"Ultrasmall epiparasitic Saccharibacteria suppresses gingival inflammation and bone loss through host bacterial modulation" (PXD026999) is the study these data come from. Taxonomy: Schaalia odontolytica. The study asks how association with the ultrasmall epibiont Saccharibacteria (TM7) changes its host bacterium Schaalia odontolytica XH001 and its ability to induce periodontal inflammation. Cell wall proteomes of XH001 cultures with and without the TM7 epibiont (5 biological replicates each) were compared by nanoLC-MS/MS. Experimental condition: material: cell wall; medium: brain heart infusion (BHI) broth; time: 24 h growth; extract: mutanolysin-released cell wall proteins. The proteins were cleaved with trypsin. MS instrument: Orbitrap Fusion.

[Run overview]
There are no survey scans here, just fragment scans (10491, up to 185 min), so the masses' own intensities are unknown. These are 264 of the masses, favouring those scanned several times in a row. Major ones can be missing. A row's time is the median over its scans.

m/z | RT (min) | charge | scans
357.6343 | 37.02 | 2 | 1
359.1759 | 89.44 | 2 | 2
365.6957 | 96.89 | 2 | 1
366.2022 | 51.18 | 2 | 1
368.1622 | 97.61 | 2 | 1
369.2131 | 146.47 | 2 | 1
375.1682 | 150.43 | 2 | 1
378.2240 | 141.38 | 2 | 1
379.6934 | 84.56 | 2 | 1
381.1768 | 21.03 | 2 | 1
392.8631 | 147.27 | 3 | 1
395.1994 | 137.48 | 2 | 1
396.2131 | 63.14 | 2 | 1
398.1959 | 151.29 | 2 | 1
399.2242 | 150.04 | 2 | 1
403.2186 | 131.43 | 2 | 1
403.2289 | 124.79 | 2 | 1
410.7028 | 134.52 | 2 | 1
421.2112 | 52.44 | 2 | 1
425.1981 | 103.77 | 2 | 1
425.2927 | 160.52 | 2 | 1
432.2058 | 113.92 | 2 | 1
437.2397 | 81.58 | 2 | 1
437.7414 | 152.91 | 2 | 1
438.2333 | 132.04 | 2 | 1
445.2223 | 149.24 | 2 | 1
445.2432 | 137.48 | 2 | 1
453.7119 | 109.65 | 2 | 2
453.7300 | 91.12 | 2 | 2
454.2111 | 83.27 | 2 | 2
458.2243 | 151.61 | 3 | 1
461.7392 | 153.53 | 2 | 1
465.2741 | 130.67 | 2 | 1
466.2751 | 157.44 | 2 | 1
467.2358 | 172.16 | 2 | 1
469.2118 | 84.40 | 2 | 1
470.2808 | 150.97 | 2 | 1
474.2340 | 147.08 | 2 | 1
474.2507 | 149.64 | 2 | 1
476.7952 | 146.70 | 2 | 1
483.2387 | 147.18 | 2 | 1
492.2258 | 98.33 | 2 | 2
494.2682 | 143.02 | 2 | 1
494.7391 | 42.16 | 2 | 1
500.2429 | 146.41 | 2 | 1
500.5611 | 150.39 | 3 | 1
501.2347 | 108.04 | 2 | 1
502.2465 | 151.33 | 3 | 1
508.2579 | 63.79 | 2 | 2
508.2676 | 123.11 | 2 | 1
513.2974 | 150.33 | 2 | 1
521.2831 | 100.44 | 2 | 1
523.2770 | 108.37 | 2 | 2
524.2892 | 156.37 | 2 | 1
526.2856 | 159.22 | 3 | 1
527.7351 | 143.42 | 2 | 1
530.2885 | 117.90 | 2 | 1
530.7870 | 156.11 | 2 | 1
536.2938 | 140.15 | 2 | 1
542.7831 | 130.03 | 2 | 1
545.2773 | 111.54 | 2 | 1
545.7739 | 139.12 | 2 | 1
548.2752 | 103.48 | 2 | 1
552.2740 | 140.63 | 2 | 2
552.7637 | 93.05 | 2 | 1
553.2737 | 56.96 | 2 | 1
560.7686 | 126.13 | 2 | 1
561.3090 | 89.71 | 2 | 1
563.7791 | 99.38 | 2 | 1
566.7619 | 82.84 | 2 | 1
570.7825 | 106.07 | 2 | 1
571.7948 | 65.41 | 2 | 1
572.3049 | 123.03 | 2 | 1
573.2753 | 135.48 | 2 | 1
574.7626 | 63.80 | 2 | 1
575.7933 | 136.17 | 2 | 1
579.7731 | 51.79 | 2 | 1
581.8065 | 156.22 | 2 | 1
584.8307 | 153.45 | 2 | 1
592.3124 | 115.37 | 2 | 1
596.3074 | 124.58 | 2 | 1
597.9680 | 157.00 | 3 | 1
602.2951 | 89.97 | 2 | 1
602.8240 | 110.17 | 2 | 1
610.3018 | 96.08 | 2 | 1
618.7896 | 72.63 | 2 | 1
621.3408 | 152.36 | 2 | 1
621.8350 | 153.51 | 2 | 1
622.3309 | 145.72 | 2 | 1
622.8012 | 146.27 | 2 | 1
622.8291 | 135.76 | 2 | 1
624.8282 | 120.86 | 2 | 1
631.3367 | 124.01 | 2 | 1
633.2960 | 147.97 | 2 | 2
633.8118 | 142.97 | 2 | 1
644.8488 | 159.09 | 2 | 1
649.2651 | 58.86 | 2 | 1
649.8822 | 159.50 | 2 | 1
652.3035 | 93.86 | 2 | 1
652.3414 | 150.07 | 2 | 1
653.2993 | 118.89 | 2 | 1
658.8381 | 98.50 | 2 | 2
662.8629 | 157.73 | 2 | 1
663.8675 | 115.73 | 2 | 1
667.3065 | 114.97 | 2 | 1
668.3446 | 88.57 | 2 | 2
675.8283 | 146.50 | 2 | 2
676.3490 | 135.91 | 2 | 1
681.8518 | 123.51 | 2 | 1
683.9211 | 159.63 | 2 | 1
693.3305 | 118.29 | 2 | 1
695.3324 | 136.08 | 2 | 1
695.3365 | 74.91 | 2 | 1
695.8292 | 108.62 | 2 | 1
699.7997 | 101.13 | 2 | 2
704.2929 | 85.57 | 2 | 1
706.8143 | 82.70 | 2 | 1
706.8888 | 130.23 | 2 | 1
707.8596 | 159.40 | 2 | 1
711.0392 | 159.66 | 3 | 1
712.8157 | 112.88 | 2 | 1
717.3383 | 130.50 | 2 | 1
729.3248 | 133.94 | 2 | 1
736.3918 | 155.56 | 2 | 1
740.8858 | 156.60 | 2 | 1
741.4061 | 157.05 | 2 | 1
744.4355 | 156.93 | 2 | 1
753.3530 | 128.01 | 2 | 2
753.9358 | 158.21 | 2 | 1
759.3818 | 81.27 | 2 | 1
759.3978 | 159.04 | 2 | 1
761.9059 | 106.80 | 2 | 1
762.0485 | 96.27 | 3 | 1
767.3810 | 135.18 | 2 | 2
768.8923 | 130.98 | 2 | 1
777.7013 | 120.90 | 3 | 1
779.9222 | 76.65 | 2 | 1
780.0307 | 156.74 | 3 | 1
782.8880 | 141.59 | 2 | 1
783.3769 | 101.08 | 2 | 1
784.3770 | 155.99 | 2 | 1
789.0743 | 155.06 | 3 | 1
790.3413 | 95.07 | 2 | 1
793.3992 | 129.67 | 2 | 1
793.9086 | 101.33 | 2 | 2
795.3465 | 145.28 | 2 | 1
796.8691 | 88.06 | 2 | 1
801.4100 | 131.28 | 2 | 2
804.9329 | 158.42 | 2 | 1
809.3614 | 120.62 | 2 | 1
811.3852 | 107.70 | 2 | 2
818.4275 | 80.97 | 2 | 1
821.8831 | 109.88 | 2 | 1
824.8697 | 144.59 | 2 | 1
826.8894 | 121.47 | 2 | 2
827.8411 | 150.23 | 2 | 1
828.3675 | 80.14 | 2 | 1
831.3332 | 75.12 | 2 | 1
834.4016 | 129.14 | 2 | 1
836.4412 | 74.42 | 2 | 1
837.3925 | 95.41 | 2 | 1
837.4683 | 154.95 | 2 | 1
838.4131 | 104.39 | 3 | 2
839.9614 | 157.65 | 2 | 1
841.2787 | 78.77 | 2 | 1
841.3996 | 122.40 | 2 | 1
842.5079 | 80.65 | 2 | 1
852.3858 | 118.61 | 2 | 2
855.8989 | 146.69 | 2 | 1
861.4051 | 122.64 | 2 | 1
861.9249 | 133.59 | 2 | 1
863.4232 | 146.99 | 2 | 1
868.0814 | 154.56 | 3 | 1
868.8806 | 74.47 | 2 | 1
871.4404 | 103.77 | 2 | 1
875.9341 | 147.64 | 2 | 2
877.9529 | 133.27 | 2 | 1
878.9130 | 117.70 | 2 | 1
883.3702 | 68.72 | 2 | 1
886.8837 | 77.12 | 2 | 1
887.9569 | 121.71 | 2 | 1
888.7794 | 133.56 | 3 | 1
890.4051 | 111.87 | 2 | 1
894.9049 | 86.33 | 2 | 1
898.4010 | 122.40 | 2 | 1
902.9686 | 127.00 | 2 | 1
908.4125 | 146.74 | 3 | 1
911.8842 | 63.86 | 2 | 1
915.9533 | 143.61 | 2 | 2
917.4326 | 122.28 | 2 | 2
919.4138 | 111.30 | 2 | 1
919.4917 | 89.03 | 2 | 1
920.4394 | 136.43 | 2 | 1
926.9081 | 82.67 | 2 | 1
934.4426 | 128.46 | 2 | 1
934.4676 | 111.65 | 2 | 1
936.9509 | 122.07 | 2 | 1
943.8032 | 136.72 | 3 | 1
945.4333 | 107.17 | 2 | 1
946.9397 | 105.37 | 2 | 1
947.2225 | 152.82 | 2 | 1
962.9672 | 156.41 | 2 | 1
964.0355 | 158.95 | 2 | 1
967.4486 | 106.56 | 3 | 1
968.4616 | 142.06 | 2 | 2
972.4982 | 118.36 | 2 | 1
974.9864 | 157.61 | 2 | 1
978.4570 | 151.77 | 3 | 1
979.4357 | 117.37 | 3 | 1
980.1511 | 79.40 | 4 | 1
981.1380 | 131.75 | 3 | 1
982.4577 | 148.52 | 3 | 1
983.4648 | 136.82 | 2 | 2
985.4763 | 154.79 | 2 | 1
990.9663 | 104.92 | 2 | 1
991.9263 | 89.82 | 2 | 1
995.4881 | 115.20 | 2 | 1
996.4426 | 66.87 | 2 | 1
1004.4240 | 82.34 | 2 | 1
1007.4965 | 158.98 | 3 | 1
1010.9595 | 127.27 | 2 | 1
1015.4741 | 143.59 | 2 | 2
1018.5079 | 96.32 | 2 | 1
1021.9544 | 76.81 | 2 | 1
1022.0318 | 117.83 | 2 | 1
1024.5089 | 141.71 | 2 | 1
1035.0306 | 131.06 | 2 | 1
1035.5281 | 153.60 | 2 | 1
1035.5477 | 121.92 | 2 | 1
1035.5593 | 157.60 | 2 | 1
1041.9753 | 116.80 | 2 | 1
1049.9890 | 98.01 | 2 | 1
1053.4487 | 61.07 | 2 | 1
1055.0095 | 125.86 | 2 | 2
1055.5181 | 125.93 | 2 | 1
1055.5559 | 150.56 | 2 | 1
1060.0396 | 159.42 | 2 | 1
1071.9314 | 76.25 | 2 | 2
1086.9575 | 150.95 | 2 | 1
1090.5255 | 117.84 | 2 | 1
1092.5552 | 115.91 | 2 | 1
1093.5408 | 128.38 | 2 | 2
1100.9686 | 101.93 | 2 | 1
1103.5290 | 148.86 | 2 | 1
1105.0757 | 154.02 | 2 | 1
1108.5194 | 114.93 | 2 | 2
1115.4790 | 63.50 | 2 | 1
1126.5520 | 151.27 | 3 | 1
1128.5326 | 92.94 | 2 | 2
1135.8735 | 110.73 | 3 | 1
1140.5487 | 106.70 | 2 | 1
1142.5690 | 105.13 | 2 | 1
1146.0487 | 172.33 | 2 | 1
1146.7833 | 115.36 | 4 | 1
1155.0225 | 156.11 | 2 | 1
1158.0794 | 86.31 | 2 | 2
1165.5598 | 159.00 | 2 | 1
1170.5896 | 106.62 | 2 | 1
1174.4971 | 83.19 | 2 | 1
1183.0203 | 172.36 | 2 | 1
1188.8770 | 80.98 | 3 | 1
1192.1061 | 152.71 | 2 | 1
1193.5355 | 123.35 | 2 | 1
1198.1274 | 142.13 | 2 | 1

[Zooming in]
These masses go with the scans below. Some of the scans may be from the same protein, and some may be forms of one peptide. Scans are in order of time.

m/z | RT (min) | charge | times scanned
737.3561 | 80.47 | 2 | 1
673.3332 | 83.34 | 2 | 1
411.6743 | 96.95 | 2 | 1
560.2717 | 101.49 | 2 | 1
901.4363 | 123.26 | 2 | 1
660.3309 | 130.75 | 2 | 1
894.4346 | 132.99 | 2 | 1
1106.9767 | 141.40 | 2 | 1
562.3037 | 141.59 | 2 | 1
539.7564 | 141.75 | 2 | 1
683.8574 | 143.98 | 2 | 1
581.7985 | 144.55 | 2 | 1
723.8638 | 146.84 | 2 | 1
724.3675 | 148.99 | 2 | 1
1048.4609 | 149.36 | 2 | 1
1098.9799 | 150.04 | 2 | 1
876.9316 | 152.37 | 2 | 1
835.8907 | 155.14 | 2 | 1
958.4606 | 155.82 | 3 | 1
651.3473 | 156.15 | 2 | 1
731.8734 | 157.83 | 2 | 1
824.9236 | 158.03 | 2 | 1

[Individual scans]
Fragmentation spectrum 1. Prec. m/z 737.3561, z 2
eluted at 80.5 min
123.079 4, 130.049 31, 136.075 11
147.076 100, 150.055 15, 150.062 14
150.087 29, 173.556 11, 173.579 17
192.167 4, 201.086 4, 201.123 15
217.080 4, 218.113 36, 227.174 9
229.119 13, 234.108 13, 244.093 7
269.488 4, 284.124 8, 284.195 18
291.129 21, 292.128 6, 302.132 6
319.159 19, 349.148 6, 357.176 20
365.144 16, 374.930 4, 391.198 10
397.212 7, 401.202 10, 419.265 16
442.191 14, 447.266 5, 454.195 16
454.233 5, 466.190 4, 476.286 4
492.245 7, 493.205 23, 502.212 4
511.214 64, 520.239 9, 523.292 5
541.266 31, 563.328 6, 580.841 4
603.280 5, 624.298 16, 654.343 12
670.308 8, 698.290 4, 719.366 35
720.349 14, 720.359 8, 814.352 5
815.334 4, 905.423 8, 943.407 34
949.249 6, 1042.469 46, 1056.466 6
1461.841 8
Assigned peaks:
ion	m/z
y1	147.076
y2	218.113
y3	319.159
b2	229.119
b5	502.212
b7	670.308
b9	814.352
b10	943.407
b11	1042.469
y1-NH3	130.049
y2-NH3	201.086
y3-NH3	302.132
a2	201.123
int DPA	284.124
int PASGE	442.191
First choice: EVGTDPASGEVITAQ (confident)

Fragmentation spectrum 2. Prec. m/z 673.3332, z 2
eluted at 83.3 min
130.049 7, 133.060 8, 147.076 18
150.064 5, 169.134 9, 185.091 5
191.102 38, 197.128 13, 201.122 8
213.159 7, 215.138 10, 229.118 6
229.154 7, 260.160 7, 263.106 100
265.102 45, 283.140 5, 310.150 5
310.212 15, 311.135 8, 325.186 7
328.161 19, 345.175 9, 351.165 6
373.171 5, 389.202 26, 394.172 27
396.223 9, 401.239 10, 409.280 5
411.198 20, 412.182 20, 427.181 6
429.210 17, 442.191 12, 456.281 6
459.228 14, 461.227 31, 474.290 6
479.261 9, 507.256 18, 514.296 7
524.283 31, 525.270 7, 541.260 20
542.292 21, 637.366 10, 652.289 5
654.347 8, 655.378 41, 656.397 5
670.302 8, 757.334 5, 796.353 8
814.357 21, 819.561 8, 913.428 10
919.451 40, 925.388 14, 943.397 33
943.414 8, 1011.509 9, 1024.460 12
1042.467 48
Relative to scan 1, the neutral mass is about 128.05 Da lighter. The peaks in common include scan 1's b2, b7, b9, b10 and b11.
Assigned peaks:
ion	m/z
y2	191.102
b2	229.118
b7	670.302
b8	757.334
b9	814.357
b10	943.397
b11	1042.467
b7-H2O	652.289
b9-H2O	796.353
b10-H2O	925.388
b11-H2O	1024.460
a2	201.122
int VGTD	373.171
int PASGE	442.191
int PASGEV	541.260
First choice: EVGTDPASGEVITA (probable)

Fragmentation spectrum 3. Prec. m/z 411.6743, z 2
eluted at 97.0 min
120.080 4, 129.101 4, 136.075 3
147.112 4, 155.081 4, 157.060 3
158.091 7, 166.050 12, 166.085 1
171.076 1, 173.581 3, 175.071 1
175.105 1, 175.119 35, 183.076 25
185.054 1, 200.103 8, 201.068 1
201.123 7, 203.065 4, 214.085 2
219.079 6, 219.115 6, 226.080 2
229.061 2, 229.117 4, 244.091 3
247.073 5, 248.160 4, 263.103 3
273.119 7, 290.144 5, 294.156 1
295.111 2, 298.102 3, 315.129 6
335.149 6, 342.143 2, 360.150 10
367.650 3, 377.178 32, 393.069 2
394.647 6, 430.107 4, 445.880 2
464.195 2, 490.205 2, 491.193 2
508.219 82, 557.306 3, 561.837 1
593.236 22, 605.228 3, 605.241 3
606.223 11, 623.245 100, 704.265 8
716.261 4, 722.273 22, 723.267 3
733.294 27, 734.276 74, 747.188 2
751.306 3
Assigned peaks:
ion	m/z
y1	175.119
y2	290.144
y3	377.178
y4	508.219
y5	623.245
y6	751.306
b2	200.103
b3	315.129
y1-NH3	158.091
y2-NH3	273.119
y3-NH3	360.150
y4-H2O	490.205
y4-NH3	491.193
y5-NH3	606.223
y6-H2O	733.294
y6-NH3	734.276
b2-NH3	183.076
b3-NH3	298.102
int SD-CO	175.071
int SD-H2O	185.054
int MS-H2O	201.068
int SD	203.065
int MS	219.079
int QD	244.091
int DM	247.073
First choice: AQDMSDR (confident)

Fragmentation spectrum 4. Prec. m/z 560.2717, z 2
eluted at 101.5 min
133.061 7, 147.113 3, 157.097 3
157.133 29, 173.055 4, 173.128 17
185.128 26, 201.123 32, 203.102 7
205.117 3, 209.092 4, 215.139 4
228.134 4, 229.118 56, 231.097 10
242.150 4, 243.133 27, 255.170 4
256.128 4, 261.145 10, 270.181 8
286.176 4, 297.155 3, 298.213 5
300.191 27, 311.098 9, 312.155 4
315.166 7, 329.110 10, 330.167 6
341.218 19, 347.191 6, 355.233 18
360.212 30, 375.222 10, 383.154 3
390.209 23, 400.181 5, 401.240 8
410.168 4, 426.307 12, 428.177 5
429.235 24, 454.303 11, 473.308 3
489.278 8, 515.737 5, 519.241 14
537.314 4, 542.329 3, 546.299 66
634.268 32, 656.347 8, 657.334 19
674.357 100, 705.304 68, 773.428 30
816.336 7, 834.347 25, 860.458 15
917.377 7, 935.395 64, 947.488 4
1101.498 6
Assigned peaks:
ion	m/z
y4	390.209
y5	489.278
y6	546.299
y7	674.357
y8	773.428
y9	860.458
y10	947.488
b2	173.055
y7-H2O	656.347
y7-NH3	657.334
b4-H2O	329.110
b5-H2O	428.177
int VGA	228.134
int SVQ-H2O	297.155
int SVQ	315.166
First choice: GDSSVQGVGASR (confident)

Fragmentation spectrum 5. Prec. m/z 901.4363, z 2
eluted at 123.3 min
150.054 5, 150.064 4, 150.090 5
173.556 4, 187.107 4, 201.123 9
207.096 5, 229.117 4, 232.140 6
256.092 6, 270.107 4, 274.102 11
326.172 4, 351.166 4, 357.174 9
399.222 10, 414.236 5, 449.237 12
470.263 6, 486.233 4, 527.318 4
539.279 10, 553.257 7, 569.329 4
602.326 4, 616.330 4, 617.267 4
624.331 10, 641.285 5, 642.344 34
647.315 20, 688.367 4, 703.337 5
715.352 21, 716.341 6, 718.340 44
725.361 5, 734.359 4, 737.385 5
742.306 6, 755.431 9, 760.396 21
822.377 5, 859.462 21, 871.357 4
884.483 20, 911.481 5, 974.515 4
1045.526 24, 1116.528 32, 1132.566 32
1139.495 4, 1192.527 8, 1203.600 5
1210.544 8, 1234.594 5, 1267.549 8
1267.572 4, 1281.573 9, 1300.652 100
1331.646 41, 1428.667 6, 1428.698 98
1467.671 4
Assigned peaks:
ion	m/z
y2	232.140
y6	647.315
y7	760.396
y8	859.462
y10	1045.526
y11	1132.566
y12	1203.600
y13	1300.652
b2	229.117
a2	201.123
int GTD-H2O	256.092
int GTD	274.102
int GEVI	399.222
int ITAQ	414.236
First choice: EVGTDPASGEVITAQN(deam)GR (probable)

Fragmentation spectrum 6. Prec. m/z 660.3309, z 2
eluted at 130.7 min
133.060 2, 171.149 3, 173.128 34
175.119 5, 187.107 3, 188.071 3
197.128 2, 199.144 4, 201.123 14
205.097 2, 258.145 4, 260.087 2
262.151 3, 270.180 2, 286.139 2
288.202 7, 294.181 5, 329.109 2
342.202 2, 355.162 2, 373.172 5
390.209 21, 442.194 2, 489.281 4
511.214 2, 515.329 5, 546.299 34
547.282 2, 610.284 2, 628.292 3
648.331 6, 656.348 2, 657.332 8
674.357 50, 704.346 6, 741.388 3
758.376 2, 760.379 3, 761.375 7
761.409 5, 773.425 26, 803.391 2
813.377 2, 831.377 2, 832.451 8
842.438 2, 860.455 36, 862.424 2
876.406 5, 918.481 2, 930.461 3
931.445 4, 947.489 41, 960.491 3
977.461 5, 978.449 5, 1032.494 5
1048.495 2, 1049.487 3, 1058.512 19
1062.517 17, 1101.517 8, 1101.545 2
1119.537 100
Against scan 4, the neutral mass is about 200.12 Da heavier. The peaks in common include that scan's y4, y5, y6, y7, y8, y9 and y10. Moved by the same mass: scan 4's b2 to 373.172 (b4 here).
Assigned peaks:
ion	m/z
y1	175.119
y2	262.151
y4	390.209
y5	489.281
y6	546.299
y7	674.357
y8	773.425
y9	860.455
y10	947.489
y11	1062.517
y12	1119.537
b2	201.123
b3	258.145
b4	373.172
b9	831.377
b12	1058.512
y7-H2O	656.348
y7-NH3	657.332
y12-H2O	1101.517
b4-H2O	355.162
b5-H2O	442.194
b7-H2O	628.292
b9-H2O	813.377
a2	173.128
a9	803.391
int SV	187.107
int GDS	260.087
int LGD	286.139
First choice: SLGDSSVQGVGASR (confident)

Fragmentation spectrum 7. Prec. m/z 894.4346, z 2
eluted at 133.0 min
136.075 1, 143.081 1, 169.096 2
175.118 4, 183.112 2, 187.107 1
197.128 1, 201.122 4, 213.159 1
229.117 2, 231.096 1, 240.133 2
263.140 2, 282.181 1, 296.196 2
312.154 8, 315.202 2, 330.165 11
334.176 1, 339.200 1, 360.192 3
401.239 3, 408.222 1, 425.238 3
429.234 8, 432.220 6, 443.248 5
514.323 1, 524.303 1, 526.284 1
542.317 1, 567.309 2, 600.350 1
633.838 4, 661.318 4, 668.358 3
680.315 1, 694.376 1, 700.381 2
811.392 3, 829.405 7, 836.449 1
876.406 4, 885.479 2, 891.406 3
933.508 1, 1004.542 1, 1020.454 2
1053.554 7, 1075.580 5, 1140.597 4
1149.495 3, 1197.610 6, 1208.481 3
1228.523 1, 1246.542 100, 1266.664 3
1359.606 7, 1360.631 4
Assigned peaks:
ion	m/z
y7	661.318
y9	891.406
y10	1020.454
y11	1149.495
y12	1246.542
y13	1359.606
y13++	680.315
b2	201.122
b3	330.165
b4	429.234
b5	542.317
y12-H2O	1228.523
b2-H2O	183.112
b3-H2O	312.154
b5-H2O	524.303
a4	401.239
a5	514.323
int VL	213.159
int EV	229.117
int TE	231.096
int TEVL	443.248
First choice: VTEVLPEETEGAEEGAK (confident)

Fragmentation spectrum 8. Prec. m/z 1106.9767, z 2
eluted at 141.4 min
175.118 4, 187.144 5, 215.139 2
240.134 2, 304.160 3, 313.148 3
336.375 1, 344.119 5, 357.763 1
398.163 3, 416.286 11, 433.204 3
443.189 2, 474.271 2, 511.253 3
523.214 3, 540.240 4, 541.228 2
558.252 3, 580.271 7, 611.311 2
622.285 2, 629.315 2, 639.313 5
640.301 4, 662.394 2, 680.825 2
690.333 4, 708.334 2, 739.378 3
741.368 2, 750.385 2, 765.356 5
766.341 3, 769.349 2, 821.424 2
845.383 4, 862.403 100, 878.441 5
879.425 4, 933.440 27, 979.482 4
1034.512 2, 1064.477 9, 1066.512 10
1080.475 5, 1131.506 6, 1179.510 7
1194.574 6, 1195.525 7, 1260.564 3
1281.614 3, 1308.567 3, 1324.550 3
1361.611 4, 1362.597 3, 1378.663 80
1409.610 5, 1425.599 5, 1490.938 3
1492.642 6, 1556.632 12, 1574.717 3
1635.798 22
Assigned peaks:
ion	m/z
y1	175.118
y2	304.160
y3	433.204
y4	580.271
y5	708.334
y6	765.356
y7	862.403
y8	933.440
y9	1064.477
y10	1179.510
y12	1409.610
y13	1556.632
b2	215.139
b6	558.252
y7-NH3	845.383
y13-CH4SO	1492.642
b6-H2O	540.240
b6-NH3	541.228
b7-H2O	639.313
a2	187.144
int GGND	344.119
First choice: TIGGNDVM(ox)TEDMAPGQFEER (probable); TIGGNDVMTEDM(ox)APGQFEER (unlikely)

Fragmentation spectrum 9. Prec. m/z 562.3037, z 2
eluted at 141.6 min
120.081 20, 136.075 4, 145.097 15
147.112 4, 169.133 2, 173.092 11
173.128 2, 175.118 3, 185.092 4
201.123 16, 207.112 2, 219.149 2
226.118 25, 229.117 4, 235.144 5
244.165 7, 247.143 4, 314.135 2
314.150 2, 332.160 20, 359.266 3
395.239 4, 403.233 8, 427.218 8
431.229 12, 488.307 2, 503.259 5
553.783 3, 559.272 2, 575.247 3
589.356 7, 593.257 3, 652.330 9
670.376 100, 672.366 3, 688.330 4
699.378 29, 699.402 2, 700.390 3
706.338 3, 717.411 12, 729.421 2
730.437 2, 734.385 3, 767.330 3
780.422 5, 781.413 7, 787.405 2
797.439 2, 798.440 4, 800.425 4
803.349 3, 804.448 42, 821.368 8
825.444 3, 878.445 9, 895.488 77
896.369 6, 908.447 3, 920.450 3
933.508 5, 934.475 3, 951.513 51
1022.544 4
Assigned peaks:
ion	m/z
y1	147.112
y2	244.165
y6	670.376
y7	798.440
y8	895.488
b2	229.117
y7-H2O	780.422
y7-NH3	781.413
a2	201.123
int PSE	314.135
int PSEL	427.218
int PQPSEL	652.330
First choice: DLPQPSELPK (probable)

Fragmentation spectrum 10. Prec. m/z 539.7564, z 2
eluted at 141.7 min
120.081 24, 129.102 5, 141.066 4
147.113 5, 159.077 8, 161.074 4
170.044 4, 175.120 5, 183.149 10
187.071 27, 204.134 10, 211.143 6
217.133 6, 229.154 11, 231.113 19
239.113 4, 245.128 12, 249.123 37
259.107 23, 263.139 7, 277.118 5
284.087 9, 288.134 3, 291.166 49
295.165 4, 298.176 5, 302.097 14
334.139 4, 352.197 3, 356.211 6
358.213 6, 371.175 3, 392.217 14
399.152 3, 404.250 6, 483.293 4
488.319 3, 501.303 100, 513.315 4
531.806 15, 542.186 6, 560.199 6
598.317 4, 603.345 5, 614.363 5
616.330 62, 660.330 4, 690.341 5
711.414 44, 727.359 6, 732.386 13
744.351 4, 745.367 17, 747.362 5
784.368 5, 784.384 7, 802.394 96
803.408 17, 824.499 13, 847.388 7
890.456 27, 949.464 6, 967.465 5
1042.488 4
Assigned peaks:
ion	m/z
y1	147.113
y2	204.134
y3	291.166
y4	404.250
y5	501.303
y6	616.330
y7	745.367
y8	802.394
y9	949.464
b2	277.118
b3	334.139
y1-H2O	129.102
y5-H2O	483.293
y6-H2O	598.317
y7-H2O	727.359
y8-H2O	784.384
b2-H2O	259.107
b5-H2O	560.199
a2	249.123
int GE-CO	159.077
int PI-CO	183.149
int GE	187.071
int PI	211.143
int GED-H2O	284.087
int PIS	298.176
int GED	302.097
int GEDP	399.152
imm F	120.081
First choice: EFGEDPISGK (confident)

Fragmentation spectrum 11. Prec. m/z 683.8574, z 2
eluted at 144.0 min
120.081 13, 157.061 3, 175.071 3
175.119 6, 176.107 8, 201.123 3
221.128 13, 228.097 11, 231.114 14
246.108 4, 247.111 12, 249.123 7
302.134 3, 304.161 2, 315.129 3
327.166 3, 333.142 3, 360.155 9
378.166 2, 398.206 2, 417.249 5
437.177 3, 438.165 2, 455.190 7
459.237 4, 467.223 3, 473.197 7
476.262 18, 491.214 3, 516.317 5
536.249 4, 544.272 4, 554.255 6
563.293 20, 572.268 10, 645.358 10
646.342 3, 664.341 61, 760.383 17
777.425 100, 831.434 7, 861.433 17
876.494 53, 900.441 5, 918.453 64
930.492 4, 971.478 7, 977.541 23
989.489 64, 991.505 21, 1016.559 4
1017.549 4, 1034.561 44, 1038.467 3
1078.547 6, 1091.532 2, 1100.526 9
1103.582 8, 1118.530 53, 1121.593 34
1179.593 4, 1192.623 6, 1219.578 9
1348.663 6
Assigned peaks:
ion	m/z
y1	175.119
y4	476.262
y5	563.293
y6	664.341
y7	777.425
y8	876.494
y9	977.541
y10	1034.561
y11	1121.593
y12	1192.623
b2	175.071
b3	246.108
b4	333.142
b6	491.214
y4-NH3	459.237
y10-H2O	1016.559
y11-H2O	1103.582
b2-H2O	157.061
b3-H2O	228.097
b4-H2O	315.129
b6-H2O	473.197
b7-H2O	572.268
int TV	201.123
imm F	120.081
First choice: SSASGTVITSPGFR (probable)

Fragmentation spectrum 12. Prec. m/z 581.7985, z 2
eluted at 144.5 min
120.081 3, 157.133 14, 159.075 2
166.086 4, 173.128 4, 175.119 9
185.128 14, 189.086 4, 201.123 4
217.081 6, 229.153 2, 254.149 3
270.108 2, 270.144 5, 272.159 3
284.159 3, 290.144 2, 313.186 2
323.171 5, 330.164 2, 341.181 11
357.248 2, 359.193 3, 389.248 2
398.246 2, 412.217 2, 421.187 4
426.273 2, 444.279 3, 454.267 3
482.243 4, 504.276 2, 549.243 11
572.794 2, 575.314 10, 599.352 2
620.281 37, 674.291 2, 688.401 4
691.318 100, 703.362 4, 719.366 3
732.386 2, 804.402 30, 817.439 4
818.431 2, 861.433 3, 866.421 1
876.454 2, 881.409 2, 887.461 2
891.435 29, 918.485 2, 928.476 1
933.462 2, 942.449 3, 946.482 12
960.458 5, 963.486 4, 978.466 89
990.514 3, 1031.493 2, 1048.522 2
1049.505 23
Assigned peaks:
ion	m/z
y1	175.119
y2	290.144
y3	421.187
y4	549.243
y5	620.281
y6	691.318
y7	804.402
y8	891.435
y9	978.466
y10	1049.505
b2	185.128
b3	272.159
b4	359.193
y6-NH3	674.291
y9-H2O	960.458
y10-H2O	1031.493
b3-H2O	254.149
b4-H2O	341.181
b5-H2O	454.267
a2	157.133
p-H2O++	572.794
int AS	159.075
int SI-CO	173.128
int SI	201.123
First choice: LASSIAAQMDR (confident)

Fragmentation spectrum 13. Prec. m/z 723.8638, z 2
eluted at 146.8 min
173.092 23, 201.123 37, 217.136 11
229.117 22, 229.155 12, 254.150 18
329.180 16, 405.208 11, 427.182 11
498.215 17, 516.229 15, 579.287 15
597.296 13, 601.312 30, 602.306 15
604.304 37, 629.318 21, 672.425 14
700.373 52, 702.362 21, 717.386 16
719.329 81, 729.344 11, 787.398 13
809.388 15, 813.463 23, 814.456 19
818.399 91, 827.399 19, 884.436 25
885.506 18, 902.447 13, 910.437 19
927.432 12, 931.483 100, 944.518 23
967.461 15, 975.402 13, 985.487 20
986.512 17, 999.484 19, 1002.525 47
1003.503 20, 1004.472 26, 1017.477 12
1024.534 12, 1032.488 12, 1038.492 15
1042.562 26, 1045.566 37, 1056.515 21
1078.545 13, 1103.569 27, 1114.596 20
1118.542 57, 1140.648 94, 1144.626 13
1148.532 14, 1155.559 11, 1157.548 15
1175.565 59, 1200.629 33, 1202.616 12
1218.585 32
Assigned peaks:
ion	m/z
y3	405.208
y5	604.304
y6	719.329
y7	818.399
y8	931.483
y9	1002.525
y10	1103.569
y11	1218.585
b2	229.117
b5	516.229
b6	629.318
y9-NH3	985.487
b4-H2O	427.182
b5-H2O	498.215
a2	201.123
First choice: DLDTALVDAQETR (probable)

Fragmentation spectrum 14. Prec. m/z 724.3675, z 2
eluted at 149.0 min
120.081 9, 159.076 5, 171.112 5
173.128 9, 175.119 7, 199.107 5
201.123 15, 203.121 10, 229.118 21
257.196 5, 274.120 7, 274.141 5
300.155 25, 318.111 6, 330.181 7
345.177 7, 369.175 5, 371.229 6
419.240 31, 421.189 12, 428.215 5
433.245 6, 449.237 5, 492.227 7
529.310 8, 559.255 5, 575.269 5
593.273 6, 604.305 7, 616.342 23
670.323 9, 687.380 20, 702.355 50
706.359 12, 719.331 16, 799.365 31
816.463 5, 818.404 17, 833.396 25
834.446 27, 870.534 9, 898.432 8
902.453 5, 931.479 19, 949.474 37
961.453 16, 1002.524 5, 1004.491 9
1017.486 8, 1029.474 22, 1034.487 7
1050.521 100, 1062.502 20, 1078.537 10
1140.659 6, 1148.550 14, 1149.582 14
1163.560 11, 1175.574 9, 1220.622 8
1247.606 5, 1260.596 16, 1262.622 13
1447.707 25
Assigned peaks:
ion	m/z
y1	175.119
y5	604.305
y6	719.331
y7	818.404
y8	931.479
y9	1002.524
b2	229.118
a2	201.123
First choice: DLDTALVDAQETR as its M+1 isotope (probable)

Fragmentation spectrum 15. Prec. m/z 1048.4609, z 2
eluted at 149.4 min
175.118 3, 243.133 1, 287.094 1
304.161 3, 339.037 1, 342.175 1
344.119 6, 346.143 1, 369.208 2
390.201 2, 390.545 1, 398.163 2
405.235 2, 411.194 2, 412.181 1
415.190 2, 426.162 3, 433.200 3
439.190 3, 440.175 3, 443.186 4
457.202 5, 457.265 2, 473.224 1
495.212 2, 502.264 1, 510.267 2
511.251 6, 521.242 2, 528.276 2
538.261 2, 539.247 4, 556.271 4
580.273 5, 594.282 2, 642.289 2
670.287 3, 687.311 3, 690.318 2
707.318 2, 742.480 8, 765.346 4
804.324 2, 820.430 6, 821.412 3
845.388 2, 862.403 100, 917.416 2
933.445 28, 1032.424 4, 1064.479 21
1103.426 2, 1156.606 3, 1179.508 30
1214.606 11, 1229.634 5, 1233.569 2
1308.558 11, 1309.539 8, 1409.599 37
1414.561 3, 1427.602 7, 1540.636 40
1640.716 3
Against scan 8, the neutral mass is about 117.03 Da lighter. The peaks in common include that scan's y3, y4, y6, y7, y8, y9, y10 and y12.
Assigned peaks:
ion	m/z
y1	175.118
y2	304.161
y3	433.200
y4	580.273
y6	765.346
y7	862.403
y8	933.445
y9	1064.479
y10	1179.508
y11	1308.558
y12	1409.599
y13	1540.636
b4	342.175
b5	457.202
b6	556.271
b7	687.311
b10	1032.424
y3-H2O	415.190
y5-H2O	690.318
b5-H2O	439.190
b5-NH3	440.175
b6-H2O	538.261
b6-NH3	539.247
b7-NH3	670.287
a6	528.276
int GGND	344.119
int DVM	346.143
First choice: IGGNDVMTEDMAPGQFEER (confident)

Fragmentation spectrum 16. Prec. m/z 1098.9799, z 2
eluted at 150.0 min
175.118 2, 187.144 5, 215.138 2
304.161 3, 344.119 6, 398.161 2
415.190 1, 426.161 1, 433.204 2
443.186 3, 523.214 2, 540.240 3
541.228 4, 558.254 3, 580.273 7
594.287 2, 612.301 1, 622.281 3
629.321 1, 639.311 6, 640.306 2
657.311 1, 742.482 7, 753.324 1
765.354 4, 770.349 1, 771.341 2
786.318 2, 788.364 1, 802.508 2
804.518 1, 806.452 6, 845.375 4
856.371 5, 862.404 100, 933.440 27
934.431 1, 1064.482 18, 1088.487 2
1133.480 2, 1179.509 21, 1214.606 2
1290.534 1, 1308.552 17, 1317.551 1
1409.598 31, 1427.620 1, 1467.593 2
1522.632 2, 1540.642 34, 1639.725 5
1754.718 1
Relative to scan 8, this peptide measures about 15.99 Da lighter. Shared peaks include scan 8's y3, y4, y6, y7, y8, y9, y10 and y12. Moved by the same mass: that scan's y13 to 1540.642.
Assigned peaks:
ion	m/z
y1	175.118
y2	304.161
y3	433.204
y4	580.273
y6	765.354
y7	862.404
y8	933.440
y9	1064.482
y10	1179.509
y11	1308.552
y12	1409.598
y13	1540.642
y14	1639.725
y15	1754.718
b2	215.138
b6	558.254
b7	657.311
b8	788.364
b11	1133.480
y3-H2O	415.190
y7-NH3	845.375
y11-H2O	1290.534
y13-H2O	1522.632
b6-H2O	540.240
b6-NH3	541.228
b7-H2O	639.311
b8-H2O	770.349
b8-NH3	771.341
b13-H2O	1317.551
a2	187.144
a7	629.321
int GGND	344.119
First choice: TIGGNDVMTEDMAPGQFEER (confident)

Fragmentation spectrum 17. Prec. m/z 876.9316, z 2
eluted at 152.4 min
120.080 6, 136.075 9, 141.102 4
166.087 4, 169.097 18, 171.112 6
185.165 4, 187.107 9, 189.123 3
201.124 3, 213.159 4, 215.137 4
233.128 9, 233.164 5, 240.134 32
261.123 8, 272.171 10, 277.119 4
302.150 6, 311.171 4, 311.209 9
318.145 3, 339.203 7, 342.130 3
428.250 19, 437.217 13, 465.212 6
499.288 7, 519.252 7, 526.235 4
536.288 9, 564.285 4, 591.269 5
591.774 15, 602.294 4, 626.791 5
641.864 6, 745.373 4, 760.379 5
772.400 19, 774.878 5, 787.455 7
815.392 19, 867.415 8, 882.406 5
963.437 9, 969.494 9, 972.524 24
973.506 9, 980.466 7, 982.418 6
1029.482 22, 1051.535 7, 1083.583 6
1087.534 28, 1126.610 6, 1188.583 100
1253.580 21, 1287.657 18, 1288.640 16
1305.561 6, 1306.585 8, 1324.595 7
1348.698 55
Assigned peaks:
ion	m/z
y2	272.171
y9	972.524
y10	1087.534
y11	1188.583
y12	1287.657
b3	302.150
b4	465.212
b5	564.285
a4	437.217
a5	536.288
p-H2O++	867.415
int GPY	318.145
imm F	120.080
imm Y	136.075
First choice: FGPYVTDGETNVTVPR as its M+1 isotope (likely)

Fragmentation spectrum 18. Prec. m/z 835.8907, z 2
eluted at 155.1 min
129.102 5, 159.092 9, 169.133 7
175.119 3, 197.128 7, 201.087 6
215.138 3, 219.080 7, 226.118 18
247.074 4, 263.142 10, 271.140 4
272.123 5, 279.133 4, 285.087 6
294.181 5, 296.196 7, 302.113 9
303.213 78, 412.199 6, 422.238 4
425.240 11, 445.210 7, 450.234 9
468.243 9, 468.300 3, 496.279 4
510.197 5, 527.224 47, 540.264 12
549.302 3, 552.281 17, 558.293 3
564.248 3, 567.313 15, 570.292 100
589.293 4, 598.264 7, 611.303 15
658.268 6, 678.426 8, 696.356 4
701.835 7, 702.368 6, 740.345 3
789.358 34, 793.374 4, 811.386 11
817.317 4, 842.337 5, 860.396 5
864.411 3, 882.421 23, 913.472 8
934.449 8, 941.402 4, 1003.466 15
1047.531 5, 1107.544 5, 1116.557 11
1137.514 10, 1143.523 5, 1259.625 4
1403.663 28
Assigned peaks:
ion	m/z
y2	263.142
y4	564.248
y6	789.358
y7	860.396
b2	201.087
b3	272.123
b5	468.243
b6	567.313
b7	696.356
b8	811.386
b9	882.421
b5-H2O	450.234
b6-H2O	549.302
b8-H2O	793.374
b9-H2O	864.411
int PVV	296.196
int PQW	412.199
int PVVE	425.240
int PQWD	527.224
int PVVED	540.264
int PVVEDA	611.303
int PQWDM	658.268
imm W	159.092
First choice: EAAPVVEDAPQWDML (confident)

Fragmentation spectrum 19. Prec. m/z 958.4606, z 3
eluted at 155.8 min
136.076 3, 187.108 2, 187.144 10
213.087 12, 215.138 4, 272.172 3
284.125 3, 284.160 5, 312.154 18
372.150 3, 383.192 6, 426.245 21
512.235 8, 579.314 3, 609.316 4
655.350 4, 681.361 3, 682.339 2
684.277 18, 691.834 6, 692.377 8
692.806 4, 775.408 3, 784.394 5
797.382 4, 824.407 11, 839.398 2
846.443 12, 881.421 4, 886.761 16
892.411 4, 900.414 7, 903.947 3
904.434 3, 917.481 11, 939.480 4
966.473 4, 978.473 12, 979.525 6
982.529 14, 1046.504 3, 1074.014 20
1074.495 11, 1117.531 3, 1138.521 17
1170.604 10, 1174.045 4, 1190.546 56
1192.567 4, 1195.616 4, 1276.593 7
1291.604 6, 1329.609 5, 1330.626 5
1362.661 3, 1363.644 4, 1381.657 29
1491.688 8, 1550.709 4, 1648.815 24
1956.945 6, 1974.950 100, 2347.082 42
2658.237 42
Assigned peaks:
ion	m/z
y4	426.245
y6	655.350
y7	784.394
y9	978.473
y11	1190.546
y12	1291.604
y13	1362.661
y14	1491.688
y17++	903.947
y19	1974.950
y21++	1074.014
y22++	1138.521
y23	2347.082
y23++	1174.045
y26	2658.237
y26++	1329.609
b2	215.138
b14	1381.657
y8-NH3	904.434
y19-H2O	1956.945
b6-H2O	579.314
a2	187.144
int PD	213.087
int DPA	284.125
int PDV	312.154
int PDVA	383.192
int PDVAE	512.235
First choice: TLPDVAEGDPATLTEATPDGHETQPPGR as its M+1 isotope (confident)

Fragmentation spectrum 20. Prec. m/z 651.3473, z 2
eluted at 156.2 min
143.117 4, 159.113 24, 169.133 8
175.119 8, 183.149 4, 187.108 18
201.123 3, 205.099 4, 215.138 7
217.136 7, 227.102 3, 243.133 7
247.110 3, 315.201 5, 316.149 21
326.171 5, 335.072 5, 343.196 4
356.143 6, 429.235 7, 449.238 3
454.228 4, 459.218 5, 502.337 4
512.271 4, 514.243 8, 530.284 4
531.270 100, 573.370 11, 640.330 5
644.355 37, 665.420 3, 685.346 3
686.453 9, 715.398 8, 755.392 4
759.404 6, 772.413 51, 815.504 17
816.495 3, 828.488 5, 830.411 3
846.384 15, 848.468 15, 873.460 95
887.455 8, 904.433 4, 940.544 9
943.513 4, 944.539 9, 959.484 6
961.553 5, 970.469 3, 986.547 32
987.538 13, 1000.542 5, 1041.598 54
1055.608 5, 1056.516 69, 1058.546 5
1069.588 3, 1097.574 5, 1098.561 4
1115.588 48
Assigned peaks:
ion	m/z
y1	175.119
y4	531.270
y5	644.355
y6	772.413
y7	873.460
y8	986.547
y9	1115.588
b2	187.108
b3	316.149
b4	429.235
b5	530.284
y4-NH3	514.243
y6-NH3	755.392
y9-H2O	1097.574
y9-NH3	1098.561
b5-H2O	512.271
b6-H2O	640.330
a2	159.113
int LT	215.138
int EL	243.133
int LTQ	343.196
First choice: SVELTQIPQMR (confident)

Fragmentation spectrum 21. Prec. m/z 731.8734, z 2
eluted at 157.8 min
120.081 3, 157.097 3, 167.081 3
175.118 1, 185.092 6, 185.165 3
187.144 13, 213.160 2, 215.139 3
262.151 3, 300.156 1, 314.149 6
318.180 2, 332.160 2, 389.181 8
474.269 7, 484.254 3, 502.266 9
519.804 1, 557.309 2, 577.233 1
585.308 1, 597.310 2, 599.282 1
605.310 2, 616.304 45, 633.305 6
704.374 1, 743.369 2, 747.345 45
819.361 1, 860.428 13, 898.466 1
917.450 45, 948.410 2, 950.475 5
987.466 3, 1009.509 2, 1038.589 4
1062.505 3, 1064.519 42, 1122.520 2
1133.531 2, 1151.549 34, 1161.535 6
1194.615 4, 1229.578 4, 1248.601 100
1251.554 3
Assigned peaks:
ion	m/z
y1	175.118
y2	262.151
y5	616.304
y6	747.345
y7	860.428
y8	917.450
y9	1064.519
y10	1151.549
y11	1248.601
b2	215.139
y5-NH3	599.282
y10-H2O	1133.531
b6-H2O	585.308
a2	187.144
int PS-CO	157.097
int PS-H2O	167.081
int PS	185.092
int PSF-H2O	314.149
int FGI	318.180
int PSF	332.160
int PSFG	389.181
int PSFGI	502.266
int PSFGIM	633.305
imm F	120.081
First choice: TIPSFGIMPQESR (confident)

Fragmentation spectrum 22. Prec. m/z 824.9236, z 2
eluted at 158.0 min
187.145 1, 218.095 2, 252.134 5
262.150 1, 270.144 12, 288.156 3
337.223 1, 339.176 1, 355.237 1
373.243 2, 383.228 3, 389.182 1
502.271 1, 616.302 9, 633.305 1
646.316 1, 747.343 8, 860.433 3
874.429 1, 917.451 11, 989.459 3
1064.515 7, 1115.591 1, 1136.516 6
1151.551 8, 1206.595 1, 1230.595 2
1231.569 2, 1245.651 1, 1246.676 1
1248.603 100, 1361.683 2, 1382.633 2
Relative to scan 21, this peptide measures about 186.10 Da heavier. Recurring here: that scan's y2, y5, y6, y7, y8, y9, y10 and y11.
Assigned peaks:
ion	m/z
y2	262.150
y5	616.302
y6	747.343
y7	860.433
y8	917.451
y9	1064.515
y10	1151.551
y11	1248.603
y12	1361.683
b3	288.156
y11-H2O	1230.595
y11-NH3	1231.569
b3-H2O	270.144
b4-H2O	383.228
int PSFG	389.182
int PSFGIM	633.305
First choice: VSTIPSFGIMPQESR (confident)

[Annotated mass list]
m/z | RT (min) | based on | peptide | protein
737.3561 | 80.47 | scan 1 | EVGTDPASGEVITAQ | topA
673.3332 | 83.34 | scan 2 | EVGTDPASGEVITA | topA
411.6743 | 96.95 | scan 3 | AQDMSDR | Lipase (A0A0V8RXR9)
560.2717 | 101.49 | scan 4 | GDSSVQGVGASR | Lipase (A0A0V8RXR9)
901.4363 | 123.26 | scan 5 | EVGTDPASGEVITAQN(deam)GR | topA
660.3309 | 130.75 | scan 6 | SLGDSSVQGVGASR | Lipase (A0A0V8RXR9)
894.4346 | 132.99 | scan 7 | VTEVLPEETEGAEEGAK | topA
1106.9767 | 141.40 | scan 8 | TIGGNDVM(ox)TEDMAPGQFEER (site uncertain) | Lipase (A0A0V8RXR9)
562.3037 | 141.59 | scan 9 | DLPQPSELPK | topA
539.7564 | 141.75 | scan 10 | EFGEDPISGK | topA
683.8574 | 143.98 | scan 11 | SSASGTVITSPGFR | topA
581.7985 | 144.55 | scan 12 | LASSIAAQMDR | Lipase (A0A0V8RXR9)
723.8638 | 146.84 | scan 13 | DLDTALVDAQETR | topA
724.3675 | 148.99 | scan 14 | DLDTALVDAQETR as its M+1 isotope | topA
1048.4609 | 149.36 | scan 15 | IGGNDVMTEDMAPGQFEER | Lipase (A0A0V8RXR9)
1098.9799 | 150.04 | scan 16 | TIGGNDVMTEDMAPGQFEER | Lipase (A0A0V8RXR9)
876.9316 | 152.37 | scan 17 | FGPYVTDGETNVTVPR as its M+1 isotope (uncertain) | topA, if the peptide is right
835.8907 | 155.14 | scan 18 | EAAPVVEDAPQWDML | Lipase (A0A0V8RXR9)
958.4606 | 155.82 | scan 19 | TLPDVAEGDPATLTEATPDGHETQPPGR as its M+1 isotope | topA
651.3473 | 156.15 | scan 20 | SVELTQIPQMR | Lipase (A0A0V8RXR9)
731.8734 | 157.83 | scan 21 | TIPSFGIMPQESR | Lipase (A0A0V8RXR9)
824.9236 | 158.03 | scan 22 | VSTIPSFGIMPQESR | Lipase (A0A0V8RXR9)

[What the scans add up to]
- Scans 1, 2, 5, 7, 9, 10, 11, 13, 14 and 19: 9 peptides of DNA topoisomerase 1 (topA, A0A0V8RZH2). These scans cover residues 37-46, 140-152, 438-451, 473-500, 699-715, 752-769 and 818-827 of its 914 residues. Scan 17 may belong here too.
- Scans 3, 4, 6, 8, 12, 15, 16, 18, 20, 21 and 22: 10 peptides of Lipase (APY09_00455, A0A0V8RXR9). These scans cover residues 72-85, 94-104, 120-130, 147-166, 180-201 and 262-276 of its 287 residues.